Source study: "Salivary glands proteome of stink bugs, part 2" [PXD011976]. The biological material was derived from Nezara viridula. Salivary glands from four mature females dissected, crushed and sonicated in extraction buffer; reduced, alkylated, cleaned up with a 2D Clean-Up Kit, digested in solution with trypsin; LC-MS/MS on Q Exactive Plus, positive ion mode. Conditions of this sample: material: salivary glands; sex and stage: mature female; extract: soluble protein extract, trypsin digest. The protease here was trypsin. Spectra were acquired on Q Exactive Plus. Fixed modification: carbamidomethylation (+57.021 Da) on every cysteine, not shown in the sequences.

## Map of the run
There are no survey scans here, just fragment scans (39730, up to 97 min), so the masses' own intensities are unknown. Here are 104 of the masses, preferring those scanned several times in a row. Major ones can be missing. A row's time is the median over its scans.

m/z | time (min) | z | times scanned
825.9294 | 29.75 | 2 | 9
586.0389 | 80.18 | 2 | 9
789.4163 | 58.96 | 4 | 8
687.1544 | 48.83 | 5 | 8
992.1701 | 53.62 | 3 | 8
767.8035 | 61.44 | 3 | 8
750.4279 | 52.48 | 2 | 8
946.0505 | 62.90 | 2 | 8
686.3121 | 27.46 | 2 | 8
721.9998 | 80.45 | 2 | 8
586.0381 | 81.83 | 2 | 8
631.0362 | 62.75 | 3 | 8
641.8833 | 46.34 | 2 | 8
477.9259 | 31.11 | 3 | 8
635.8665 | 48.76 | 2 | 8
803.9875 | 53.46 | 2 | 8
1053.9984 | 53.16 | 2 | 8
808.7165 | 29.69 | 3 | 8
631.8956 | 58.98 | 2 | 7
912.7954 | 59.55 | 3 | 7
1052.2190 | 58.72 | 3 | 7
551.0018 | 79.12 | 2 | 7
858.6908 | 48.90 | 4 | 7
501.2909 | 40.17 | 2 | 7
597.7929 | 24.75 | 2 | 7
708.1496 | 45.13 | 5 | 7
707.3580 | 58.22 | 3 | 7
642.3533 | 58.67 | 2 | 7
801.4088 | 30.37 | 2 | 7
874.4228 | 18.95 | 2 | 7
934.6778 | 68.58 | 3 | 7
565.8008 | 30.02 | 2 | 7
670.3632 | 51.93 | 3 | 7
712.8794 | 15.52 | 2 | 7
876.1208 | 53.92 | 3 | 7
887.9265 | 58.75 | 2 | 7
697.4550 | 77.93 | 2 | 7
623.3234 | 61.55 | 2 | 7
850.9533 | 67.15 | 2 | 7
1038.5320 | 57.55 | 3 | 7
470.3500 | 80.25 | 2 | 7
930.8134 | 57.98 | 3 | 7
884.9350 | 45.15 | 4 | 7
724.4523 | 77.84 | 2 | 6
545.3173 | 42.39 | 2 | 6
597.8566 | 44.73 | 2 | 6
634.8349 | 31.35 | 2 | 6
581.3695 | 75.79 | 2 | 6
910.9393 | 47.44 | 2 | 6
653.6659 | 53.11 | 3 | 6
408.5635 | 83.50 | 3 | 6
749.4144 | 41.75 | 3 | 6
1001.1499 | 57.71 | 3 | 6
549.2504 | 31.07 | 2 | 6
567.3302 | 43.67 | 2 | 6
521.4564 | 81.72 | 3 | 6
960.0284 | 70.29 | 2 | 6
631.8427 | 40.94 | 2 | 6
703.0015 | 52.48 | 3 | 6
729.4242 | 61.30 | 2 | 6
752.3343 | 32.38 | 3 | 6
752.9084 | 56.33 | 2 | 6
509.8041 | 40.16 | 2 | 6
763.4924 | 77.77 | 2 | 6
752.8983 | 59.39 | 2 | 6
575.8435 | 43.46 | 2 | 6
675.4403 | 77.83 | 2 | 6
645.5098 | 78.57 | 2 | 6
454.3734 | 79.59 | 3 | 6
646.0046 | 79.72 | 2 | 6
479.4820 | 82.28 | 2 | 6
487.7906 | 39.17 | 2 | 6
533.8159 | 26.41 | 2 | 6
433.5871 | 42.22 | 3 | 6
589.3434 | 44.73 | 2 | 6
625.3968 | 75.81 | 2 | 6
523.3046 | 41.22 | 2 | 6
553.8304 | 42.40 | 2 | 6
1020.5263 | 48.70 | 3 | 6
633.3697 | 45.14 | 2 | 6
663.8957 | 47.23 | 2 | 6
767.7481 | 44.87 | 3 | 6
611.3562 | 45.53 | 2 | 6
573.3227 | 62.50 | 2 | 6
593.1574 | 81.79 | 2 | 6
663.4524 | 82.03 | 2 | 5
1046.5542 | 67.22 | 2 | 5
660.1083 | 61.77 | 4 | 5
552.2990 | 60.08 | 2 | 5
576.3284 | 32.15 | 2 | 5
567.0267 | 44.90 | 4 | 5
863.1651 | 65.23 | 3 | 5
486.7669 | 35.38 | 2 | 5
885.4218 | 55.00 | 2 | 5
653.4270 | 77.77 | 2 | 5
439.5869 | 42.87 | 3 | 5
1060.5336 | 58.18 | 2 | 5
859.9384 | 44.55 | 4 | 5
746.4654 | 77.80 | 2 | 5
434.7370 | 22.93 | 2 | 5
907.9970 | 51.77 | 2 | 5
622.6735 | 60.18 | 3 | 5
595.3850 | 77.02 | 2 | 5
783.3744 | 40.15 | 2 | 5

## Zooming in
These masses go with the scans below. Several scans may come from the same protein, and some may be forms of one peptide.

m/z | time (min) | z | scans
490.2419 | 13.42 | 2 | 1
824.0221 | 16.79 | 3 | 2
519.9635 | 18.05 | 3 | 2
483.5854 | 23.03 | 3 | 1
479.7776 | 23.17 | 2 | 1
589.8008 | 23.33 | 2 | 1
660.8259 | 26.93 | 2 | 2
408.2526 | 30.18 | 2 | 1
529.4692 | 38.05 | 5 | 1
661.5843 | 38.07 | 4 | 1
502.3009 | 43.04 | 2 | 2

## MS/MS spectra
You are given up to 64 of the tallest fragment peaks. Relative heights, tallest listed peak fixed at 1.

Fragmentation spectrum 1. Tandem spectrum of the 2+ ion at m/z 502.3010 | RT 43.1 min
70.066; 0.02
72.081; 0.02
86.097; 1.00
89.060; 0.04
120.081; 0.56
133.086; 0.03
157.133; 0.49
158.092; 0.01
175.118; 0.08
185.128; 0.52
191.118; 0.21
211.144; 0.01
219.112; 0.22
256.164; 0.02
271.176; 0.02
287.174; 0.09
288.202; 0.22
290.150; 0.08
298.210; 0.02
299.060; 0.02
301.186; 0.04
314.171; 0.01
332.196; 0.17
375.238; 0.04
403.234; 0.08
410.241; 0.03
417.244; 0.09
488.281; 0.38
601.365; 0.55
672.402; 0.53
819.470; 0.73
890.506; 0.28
Ranking:
1) IAFALAELR [secure]
From: K Homology domain-containing protein (NEZAVI_LOCUS3005, A0A9P0GZQ5)
Matched peaks: immonium L/I at 86.097; immonium F at 120.081; a(2) at 157.133; y(1)-NH3 at 158.092; y(1) at 175.118; b(2) at 185.128; int AF-CO at 191.118; int AF at 219.112; int ALA at 256.164; y(2)-NH3 at 271.176; y(2) at 288.202; int AFA at 290.150; y(5)^2 at 301.186; int LAE at 314.171; b(3) at 332.196; a(4) at 375.238; b(4) at 403.234; y(7)^2 at 410.241; y(3) at 417.244; y(4) at 488.281; y(5) at 601.365; y(6) at 672.402; y(7) at 819.470; y(8) at 890.506

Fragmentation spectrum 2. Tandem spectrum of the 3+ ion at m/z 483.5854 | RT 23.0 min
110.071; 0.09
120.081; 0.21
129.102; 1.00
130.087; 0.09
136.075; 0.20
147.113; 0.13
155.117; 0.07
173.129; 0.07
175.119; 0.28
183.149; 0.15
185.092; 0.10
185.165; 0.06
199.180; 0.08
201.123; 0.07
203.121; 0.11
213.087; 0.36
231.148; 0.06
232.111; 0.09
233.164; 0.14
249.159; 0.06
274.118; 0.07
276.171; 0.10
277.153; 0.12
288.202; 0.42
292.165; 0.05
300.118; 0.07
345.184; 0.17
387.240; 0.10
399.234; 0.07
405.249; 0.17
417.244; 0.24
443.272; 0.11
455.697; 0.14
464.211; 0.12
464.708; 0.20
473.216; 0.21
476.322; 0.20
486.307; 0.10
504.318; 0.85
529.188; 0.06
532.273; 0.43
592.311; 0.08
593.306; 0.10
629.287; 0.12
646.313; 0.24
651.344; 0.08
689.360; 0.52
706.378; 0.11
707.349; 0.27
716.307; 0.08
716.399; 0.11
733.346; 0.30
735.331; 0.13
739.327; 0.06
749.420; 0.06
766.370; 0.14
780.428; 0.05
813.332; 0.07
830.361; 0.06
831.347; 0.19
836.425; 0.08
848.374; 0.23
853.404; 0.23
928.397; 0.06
Ranking:
1) KYLVPDSNDEIR [secure]
From: K Homology domain-containing protein (NEZAVI_LOCUS3005, A0A9P0GZQ5)
Matched peaks: immonium Y at 136.075; y(1) at 175.119; int PD-CO at 185.092; int PD at 213.087; int YL-CO at 249.159; int YL at 277.153; y(2) at 288.202; b(2) at 292.165; int PDS at 300.118; b(3)-H2O at 387.240; y(3)-H2O at 399.234; b(3) at 405.249; y(3) at 417.244; y(8)-H2O^2 at 464.211; y(8)-NH3^2 at 464.708; y(8)^2 at 473.216; a(4) at 476.322; b(4)-H2O at 486.307; b(4) at 504.318; int PDSND at 529.188; y(4) at 532.273; y(5)-NH3 at 629.287; y(5) at 646.313; b(6) at 716.399; y(6) at 733.346; y(7)-H2O at 830.361; y(7)-NH3 at 831.347; y(7) at 848.374; y(8)-NH3 at 928.397

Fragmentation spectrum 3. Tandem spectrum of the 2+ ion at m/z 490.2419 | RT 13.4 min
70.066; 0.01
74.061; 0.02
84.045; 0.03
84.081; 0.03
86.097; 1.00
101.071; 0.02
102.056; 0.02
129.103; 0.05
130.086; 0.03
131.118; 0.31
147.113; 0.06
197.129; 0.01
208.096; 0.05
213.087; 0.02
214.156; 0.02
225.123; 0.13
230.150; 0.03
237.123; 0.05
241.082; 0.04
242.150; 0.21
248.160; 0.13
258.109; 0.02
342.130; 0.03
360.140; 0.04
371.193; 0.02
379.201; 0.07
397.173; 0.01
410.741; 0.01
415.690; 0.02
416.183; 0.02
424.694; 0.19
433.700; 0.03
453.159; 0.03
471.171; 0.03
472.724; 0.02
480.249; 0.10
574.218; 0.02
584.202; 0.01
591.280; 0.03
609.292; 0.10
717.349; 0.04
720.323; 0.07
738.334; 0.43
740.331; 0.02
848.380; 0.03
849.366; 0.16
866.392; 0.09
Ranking:
1) LQEETMTK [secure]
From: K Homology domain-containing protein (NEZAVI_LOCUS3005, A0A9P0GZQ5)
Matched peaks: immonium T at 74.061; immonium E-H2O at 84.045; immonium K-NH3 at 84.081; immonium L/I at 86.097; immonium Q at 101.071; immonium E at 102.056; y(1)-H2O at 129.103; y(1)-NH3 at 130.086; y(1) at 147.113; a(2) at 214.156; b(2)-NH3 at 225.123; y(2)-H2O at 230.150; b(2) at 242.150; y(2) at 248.160; int QE at 258.109; int EET-H2O at 342.130; int EET at 360.140; b(3) at 371.193; y(3) at 379.201; y(7)-H2O^2 at 424.694; y(7)^2 at 433.700; y(4) at 480.249; y(5)-H2O at 591.280; y(5) at 609.292; y(6)-H2O at 720.323; y(6) at 738.334; y(7)-H2O at 848.380; y(7)-NH3 at 849.366; y(7) at 866.392

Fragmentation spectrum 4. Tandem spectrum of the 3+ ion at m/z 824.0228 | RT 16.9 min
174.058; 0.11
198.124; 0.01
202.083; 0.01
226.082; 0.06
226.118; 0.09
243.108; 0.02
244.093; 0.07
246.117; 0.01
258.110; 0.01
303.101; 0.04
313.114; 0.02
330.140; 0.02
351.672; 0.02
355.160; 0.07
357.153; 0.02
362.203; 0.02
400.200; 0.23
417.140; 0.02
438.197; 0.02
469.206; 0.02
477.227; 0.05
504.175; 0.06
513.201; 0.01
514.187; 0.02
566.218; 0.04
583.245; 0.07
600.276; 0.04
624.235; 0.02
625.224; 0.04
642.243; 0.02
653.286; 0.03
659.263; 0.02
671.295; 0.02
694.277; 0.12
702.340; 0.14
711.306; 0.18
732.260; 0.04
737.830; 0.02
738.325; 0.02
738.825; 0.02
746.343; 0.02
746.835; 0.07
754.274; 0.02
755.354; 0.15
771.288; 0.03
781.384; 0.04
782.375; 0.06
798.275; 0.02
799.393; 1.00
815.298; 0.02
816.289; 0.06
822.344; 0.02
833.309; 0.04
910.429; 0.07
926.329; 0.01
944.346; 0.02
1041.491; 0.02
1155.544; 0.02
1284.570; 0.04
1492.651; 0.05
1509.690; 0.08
Ranking:
1) (ac)-MENSNNTQPQENNQPPQDNTK [secure]
From: K Homology domain-containing protein (NEZAVI_LOCUS3005, A0A9P0GZQ5)
Matched peaks: b(1) at 174.058; int QP-CO at 198.124; int NS at 202.083; int EN-H2O at 226.082; int QP at 226.118; int NQ at 243.108; int EN at 244.093; int QE at 258.110; b(2) at 303.101; int NNT at 330.140; y(6)^2 at 351.672; int PQE at 355.160; int NNQ at 357.153; y(3) at 362.203; y(7)^2 at 400.200; b(3) at 417.140; int PPQD at 438.197; int PQEN at 469.206; y(4) at 477.227; b(4) at 504.175; int PQENN at 583.245; int PPQDNT at 653.286; y(6) at 702.340; int PQENNQ at 711.306; b(6) at 732.260; y(13)-H2O^2 at 746.343; y(13)-NH3^2 at 746.835; y(13)^2 at 755.354; y(7)-H2O at 781.384; y(7) at 799.393; b(7)-H2O at 815.298; b(7) at 833.309; y(8)-NH3 at 910.429; b(8)-NH3 at 944.346; y(9) at 1041.491; y(10) at 1155.544; y(11) at 1284.570; y(13)-NH3 at 1492.651; y(13) at 1509.690

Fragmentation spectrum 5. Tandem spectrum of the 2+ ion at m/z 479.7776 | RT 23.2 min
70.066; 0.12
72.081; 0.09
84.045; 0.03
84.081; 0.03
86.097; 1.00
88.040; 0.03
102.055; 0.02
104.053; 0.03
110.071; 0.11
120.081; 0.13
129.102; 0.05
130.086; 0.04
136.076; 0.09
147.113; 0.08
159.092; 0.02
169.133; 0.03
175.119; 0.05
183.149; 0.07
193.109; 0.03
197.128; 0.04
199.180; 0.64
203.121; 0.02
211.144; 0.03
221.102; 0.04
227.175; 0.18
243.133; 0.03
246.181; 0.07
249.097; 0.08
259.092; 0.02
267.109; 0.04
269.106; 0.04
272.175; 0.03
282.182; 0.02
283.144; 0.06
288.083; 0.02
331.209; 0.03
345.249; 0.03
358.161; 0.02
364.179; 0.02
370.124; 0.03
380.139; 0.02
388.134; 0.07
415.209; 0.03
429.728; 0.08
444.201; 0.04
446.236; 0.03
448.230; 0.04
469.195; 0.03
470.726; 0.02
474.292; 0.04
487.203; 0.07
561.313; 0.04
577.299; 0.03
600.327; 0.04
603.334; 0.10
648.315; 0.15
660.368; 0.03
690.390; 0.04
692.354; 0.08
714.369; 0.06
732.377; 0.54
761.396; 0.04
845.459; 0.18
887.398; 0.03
Ranking:
1) LLEEEVVK [secure]
From: K Homology domain-containing protein (NEZAVI_LOCUS3005, A0A9P0GZQ5)
Matched peaks: immonium V at 72.081; immonium E-H2O at 84.045; immonium K-NH3 at 84.081; immonium L/I at 86.097; immonium E at 102.055; y(1)-H2O at 129.102; y(1)-NH3 at 130.086; y(1) at 147.113; a(2) at 199.180; b(2) at 227.175; int LE at 243.133; y(2) at 246.181; int EE at 259.092; y(3) at 345.249; int EEV at 358.161; int EEE-H2O at 370.124; int EEE at 388.134; y(4) at 474.292; int EEEV at 487.203; y(5) at 603.334; y(6)-H2O at 714.369; y(6) at 732.377; y(7) at 845.459

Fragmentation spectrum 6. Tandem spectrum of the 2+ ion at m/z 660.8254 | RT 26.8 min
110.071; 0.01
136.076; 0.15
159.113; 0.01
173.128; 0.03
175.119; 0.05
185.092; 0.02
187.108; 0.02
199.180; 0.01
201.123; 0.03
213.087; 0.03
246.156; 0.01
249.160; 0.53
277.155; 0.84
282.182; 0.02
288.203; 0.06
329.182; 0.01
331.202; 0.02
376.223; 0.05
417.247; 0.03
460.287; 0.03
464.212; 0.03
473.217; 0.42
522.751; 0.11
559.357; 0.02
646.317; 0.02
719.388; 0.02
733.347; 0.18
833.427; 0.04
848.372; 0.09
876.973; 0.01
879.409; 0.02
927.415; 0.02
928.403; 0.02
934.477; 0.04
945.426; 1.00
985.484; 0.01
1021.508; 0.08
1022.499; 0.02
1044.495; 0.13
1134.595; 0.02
Against scan 2, the neutral mass is about 128.10 Da lighter. Recurring here: scan 2's y(1), y(2), y(3), y(5), y(6), y(7) and y(8)^2. Shifted by that mass: that scan's b(3) to 277.155 (b(2) here), b(4) to 376.223 (b(3) here).
Ranking:
1) YLVPDSNDEIR [secure]
From: K Homology domain-containing protein (NEZAVI_LOCUS3005, A0A9P0GZQ5)
Matched peaks: immonium Y at 136.076; y(1) at 175.119; int PD-CO at 185.092; int PD at 213.087; a(2) at 249.160; b(2) at 277.155; y(2) at 288.203; b(3) at 376.223; y(3) at 417.247; y(8)-H2O^2 at 464.212; y(8)^2 at 473.217; y(9)^2 at 522.751; y(5) at 646.317; y(6) at 733.347; y(7) at 848.372; y(8)-H2O at 927.415; y(8)-NH3 at 928.403; y(8) at 945.426; y(9) at 1044.495
Likely also present: VSLSTNCVTIAR/2 at m/z 660.85, with b(2) at 187.108; y(2) at 246.156; y(4) at 460.287; y(5) at 559.357; y(6) at 719.388; y(7) at 833.427; y(8) at 934.477; y(9) at 1021.508; y(10) at 1134.595

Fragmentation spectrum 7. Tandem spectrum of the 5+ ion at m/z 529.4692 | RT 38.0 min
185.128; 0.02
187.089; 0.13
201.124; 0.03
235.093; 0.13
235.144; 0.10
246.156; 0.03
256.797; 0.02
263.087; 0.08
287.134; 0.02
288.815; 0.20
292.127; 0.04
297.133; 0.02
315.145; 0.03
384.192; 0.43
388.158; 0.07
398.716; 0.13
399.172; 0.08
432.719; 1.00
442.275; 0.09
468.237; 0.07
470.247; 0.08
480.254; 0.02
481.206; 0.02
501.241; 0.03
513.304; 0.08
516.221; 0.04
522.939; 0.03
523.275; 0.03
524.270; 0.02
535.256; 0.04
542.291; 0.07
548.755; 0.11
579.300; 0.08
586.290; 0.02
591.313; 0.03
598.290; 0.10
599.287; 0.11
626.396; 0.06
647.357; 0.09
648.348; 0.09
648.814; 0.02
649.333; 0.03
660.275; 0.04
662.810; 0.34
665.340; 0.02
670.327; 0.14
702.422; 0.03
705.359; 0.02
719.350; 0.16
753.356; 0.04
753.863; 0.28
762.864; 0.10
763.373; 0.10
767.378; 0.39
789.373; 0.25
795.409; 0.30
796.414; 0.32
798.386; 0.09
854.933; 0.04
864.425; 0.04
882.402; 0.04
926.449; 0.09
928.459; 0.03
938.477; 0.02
Ranking:
1) YSHLSEELHVEISALAPPAESHAR [secure]
From: K Homology domain-containing protein (NEZAVI_LOCUS3005, A0A9P0GZQ5)
Matched peaks: int AL at 185.128; int LS at 201.124; y(2) at 246.156; y(8)^3 at 288.815; y(7)^2 at 384.192; b(3) at 388.158; y(8)^2 at 432.719; y(9)^2 at 468.237; y(4) at 470.247; b(4) at 501.241; b(9)^2 at 548.755; b(10)^2 at 598.290; y(5) at 599.287; b(11)^2 at 662.810; y(6) at 670.327; b(12)^2 at 719.350; b(13)-H2O^2 at 753.863; b(13)^2 at 762.864; b(13)^2 iso1 at 763.373; y(7) at 767.378; b(14)^2 at 798.386; b(15)^2 at 854.933; y(8) at 864.425

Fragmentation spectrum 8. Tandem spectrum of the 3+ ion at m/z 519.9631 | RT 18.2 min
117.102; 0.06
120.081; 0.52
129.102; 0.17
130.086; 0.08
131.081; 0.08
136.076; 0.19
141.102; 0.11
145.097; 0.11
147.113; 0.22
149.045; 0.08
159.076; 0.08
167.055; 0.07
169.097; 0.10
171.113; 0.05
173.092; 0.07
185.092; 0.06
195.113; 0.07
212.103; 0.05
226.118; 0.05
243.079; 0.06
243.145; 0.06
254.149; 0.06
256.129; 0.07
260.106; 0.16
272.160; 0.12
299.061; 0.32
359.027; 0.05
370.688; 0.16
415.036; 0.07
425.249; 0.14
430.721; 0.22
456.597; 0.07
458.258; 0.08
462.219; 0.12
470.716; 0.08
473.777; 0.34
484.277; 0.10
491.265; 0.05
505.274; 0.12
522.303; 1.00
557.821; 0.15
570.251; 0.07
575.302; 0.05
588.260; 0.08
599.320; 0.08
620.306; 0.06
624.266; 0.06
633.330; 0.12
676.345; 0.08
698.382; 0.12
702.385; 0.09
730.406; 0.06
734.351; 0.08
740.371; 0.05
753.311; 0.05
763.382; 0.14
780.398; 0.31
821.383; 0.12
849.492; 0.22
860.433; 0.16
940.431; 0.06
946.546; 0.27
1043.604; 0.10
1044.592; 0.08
Ranking:
1) ATTGLAPPPPRPAPSK [probable]
From: K Homology domain-containing protein (NEZAVI_LOCUS3005, A0A9P0GZQ5)
Matched peaks: y(1)-H2O at 129.102; y(1)-NH3 at 130.086; a(2) at 145.097; y(1) at 147.113; b(2) at 173.092; int TGL-H2O at 254.149; b(3)-H2O at 256.129; int TGL at 272.160; y(8)^2 at 425.249; y(9)^2 at 473.777; y(10)^2 at 522.303; y(11)^2 at 557.821; y(8) at 849.492; y(9) at 946.546; y(10) at 1043.604

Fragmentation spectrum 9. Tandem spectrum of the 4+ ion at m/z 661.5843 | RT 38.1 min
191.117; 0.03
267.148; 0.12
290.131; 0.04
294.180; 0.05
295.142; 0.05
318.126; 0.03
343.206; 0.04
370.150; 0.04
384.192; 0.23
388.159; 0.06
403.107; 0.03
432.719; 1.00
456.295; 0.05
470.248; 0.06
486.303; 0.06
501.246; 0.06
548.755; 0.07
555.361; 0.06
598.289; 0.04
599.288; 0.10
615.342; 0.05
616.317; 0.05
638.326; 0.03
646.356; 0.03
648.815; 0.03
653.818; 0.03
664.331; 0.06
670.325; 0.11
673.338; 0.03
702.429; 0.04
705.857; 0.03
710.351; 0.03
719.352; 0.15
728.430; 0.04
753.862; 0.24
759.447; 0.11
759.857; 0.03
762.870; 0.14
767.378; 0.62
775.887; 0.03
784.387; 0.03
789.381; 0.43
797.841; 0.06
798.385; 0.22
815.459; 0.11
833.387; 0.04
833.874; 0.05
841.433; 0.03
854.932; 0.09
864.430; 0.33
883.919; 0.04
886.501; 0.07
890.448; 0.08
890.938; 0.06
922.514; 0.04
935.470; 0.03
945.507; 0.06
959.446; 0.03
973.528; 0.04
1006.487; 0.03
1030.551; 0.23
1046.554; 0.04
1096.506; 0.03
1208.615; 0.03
Same neutral mass as scan 7, in a different charge state and at about the same time. Recurring here: scan 7's b(15)^2, y(4), y(5), y(6), y(7), y(7)^2, y(8) and y(8)^2.
Ranking:
1) YSHLSEELHVEISALAPPAESHAR [secure]
From: K Homology domain-containing protein (NEZAVI_LOCUS3005, A0A9P0GZQ5)
Matched peaks: b(3)-H2O at 370.150; y(7)^2 at 384.192; b(3) at 388.159; y(8)^2 at 432.719; y(4) at 470.248; b(4) at 501.246; b(9)^2 at 548.755; b(10)^2 at 598.289; y(5) at 599.288; y(6) at 670.325; b(12)-H2O^2 at 710.351; b(12)^2 at 719.352; b(13)-H2O^2 at 753.862; b(13)^2 at 762.870; y(7) at 767.378; b(14)-H2O^2 at 789.381; b(14)^2 at 798.385; b(15)^2 at 854.932; y(8) at 864.430; b(16)^2 at 890.448; y(9) at 935.470; b(8) at 959.446; b(9) at 1096.506

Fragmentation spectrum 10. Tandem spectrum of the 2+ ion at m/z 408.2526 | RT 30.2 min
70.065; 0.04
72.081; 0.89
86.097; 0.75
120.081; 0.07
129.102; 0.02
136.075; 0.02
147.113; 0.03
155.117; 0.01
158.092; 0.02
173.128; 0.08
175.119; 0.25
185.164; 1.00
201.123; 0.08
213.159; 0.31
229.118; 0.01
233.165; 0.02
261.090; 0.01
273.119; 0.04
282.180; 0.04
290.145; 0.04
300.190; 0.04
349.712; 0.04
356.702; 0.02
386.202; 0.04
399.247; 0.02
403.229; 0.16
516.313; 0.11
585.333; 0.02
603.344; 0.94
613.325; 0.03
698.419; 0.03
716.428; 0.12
Ranking:
1) VLSILDR [secure]
From: K Homology domain-containing protein (NEZAVI_LOCUS3005, A0A9P0GZQ5)
Matched peaks: immonium V at 72.081; immonium L/I at 86.097; y(1)-NH3 at 158.092; int LS-CO at 173.128; y(1) at 175.119; a(2) at 185.164; int LS at 201.123; b(2) at 213.159; int LD at 229.118; y(2)-NH3 at 273.119; b(3)-H2O at 282.180; y(2) at 290.145; b(3) at 300.190; y(6)-H2O^2 at 349.712; y(3)-NH3 at 386.202; parent-H2O^2 at 399.247; y(3) at 403.229; y(4) at 516.313; y(5)-H2O at 585.333; y(5) at 603.344; y(6)-H2O at 698.419; y(6) at 716.428

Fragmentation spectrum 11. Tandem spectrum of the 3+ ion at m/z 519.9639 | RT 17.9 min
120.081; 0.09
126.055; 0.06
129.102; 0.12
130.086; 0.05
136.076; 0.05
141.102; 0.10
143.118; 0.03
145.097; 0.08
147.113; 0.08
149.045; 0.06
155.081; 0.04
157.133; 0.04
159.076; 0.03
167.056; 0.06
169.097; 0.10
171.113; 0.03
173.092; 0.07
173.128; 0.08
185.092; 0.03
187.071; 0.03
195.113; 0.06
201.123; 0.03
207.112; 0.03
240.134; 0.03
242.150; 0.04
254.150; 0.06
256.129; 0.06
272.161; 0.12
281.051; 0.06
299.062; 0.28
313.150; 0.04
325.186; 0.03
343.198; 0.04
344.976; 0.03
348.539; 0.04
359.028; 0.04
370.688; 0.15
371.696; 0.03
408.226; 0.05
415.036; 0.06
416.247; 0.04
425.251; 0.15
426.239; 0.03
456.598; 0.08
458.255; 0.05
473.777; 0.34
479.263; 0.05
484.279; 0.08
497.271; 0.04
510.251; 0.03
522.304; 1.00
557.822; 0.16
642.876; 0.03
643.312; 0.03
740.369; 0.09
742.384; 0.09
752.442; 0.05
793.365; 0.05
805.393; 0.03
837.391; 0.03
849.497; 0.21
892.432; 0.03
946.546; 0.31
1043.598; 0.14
Same precursor as scan 8 and at about the same time. The peaks in common include scan 8's y(1), y(8), y(8)^2, y(9), y(9)^2, y(10), y(10)^2 and y(11)^2.
Ranking:
1) ATTGLAPPPPRPAPSK [secure]
From: K Homology domain-containing protein (NEZAVI_LOCUS3005, A0A9P0GZQ5)
Matched peaks: y(1)-H2O at 129.102; y(1)-NH3 at 130.086; int AP-CO at 141.102; int GL-CO at 143.118; a(2) at 145.097; y(1) at 147.113; b(2)-H2O at 155.081; int TG at 159.076; int AP at 169.097; int GL at 171.113; b(2) at 173.092; int PS at 185.092; int PP at 195.113; int GLA at 242.150; int TGL-H2O at 254.150; b(3)-H2O at 256.129; int TGL at 272.161; b(4)-H2O at 313.150; int TGLA at 343.198; y(8)-H2O^2 at 416.247; y(8)^2 at 425.251; b(5)-H2O at 426.239; y(9)^2 at 473.777; b(6)-H2O at 497.271; y(10)^2 at 522.304; y(11)^2 at 557.822; y(13)^2 at 642.876; y(7) at 752.442; y(8) at 849.497; y(9) at 946.546; y(10) at 1043.598

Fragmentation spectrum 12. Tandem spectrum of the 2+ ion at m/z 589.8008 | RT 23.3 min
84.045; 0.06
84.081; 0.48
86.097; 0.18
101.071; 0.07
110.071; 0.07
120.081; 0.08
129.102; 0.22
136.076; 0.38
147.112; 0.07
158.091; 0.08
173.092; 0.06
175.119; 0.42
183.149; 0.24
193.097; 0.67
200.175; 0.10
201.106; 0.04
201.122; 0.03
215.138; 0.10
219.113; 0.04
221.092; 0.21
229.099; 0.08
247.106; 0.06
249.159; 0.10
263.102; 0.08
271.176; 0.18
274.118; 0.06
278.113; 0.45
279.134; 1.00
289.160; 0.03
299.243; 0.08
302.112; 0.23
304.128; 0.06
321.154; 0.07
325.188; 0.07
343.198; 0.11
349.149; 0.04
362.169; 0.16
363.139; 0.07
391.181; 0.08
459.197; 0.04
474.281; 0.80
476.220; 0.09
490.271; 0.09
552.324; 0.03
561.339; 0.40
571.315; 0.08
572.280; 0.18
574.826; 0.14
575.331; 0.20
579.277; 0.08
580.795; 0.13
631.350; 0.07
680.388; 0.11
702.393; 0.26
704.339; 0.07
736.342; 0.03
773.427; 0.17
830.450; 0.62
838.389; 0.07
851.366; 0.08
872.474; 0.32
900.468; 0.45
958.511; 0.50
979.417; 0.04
Ranking:
1) GYGAGAARPVPY [secure]
From: K Homology domain-containing protein (NEZAVI_LOCUS3005, A0A9P0GZQ5)
Matched peaks: immonium Y at 136.076; a(2) at 193.097; b(2) at 221.092; b(3) at 278.113; y(2) at 279.134; a(4) at 321.154; b(4) at 349.149; b(6)-H2O at 459.197; parent-H2O^2 at 580.795; y(5) at 631.350; y(6) at 702.393; b(8) at 704.339; y(7) at 773.427; y(8) at 830.450; a(10) at 872.474; b(10) at 900.468; y(10) at 958.511

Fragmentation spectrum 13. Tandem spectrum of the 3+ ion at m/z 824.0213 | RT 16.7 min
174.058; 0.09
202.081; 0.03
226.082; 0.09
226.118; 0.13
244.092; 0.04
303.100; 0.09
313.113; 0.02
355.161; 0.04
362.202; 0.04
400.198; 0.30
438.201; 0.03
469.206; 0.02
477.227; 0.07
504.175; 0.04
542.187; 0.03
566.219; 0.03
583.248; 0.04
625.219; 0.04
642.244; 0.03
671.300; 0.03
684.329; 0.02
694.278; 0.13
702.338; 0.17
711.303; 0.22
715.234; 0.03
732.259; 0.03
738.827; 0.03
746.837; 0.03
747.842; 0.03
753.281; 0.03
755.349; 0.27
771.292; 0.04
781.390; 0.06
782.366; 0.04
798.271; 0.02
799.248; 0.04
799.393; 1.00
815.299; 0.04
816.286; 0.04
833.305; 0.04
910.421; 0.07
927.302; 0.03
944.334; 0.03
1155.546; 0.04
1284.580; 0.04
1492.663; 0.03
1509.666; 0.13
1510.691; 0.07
The same precursor as scan 4 and at about the same time. The peaks in common include that scan's y(3), y(4), y(6), y(7), y(7)^2, y(10), y(11) and y(13)^2.
Ranking:
1) (ac)-MENSNNTQPQENNQPPQDNTK [secure]
From: K Homology domain-containing protein (NEZAVI_LOCUS3005, A0A9P0GZQ5)
Matched peaks: b(1) at 174.058; int NS at 202.081; int EN-H2O at 226.082; int QP at 226.118; int EN at 244.092; b(2) at 303.100; int PQE at 355.161; y(3) at 362.202; y(7)^2 at 400.198; int PQEN at 469.206; y(4) at 477.227; b(4) at 504.175; int PQENN at 583.248; y(6)-H2O at 684.329; y(6) at 702.338; int PQENNQ at 711.303; b(6)-NH3 at 715.234; b(6) at 732.259; y(13)-NH3^2 at 746.837; y(13)^2 at 755.349; y(7)-H2O at 781.390; y(7)-NH3 at 782.366; y(7) at 799.393; b(7)-H2O at 815.299; b(7)-NH3 at 816.286; b(7) at 833.305; y(8)-NH3 at 910.421; b(8)-NH3 at 944.334; y(10) at 1155.546; y(11) at 1284.580; y(13)-NH3 at 1492.663

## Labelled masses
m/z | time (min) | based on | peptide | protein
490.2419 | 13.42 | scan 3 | LQEETMTK | K Homology domain-containing protein (A0A9P0GZQ5)
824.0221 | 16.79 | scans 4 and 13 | (ac)-MENSNNTQPQENNQPPQDNTK | K Homology domain-containing protein (A0A9P0GZQ5)
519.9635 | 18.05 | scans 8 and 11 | ATTGLAPPPPRPAPSK | K Homology domain-containing protein (A0A9P0GZQ5)
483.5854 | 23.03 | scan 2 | KYLVPDSNDEIR | K Homology domain-containing protein (A0A9P0GZQ5)
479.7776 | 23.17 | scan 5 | LLEEEVVK | K Homology domain-containing protein (A0A9P0GZQ5)
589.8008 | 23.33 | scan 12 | GYGAGAARPVPY | K Homology domain-containing protein (A0A9P0GZQ5)
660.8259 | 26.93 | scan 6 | YLVPDSNDEIR | K Homology domain-containing protein (A0A9P0GZQ5)
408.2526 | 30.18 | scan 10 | VLSILDR | K Homology domain-containing protein (A0A9P0GZQ5)
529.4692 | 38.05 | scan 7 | YSHLSEELHVEISALAPPAESHAR | K Homology domain-containing protein (A0A9P0GZQ5)
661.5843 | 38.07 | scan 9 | YSHLSEELHVEISALAPPAESHAR | K Homology domain-containing protein (A0A9P0GZQ5)
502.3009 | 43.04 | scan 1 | IAFALAELR | K Homology domain-containing protein (A0A9P0GZQ5)

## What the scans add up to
- Scans 1, 2, 3, 4, 5, 6, 7, 8, 9, 10, 11, 12 and 13: 10 peptides of K Homology domain-containing protein (NEZAVI_LOCUS3005, A0A9P0GZQ5). These scans cover residues 1-21, 47-54, 109-116, 142-186, 219-234, 237-243 and 307-318 of its 324 residues.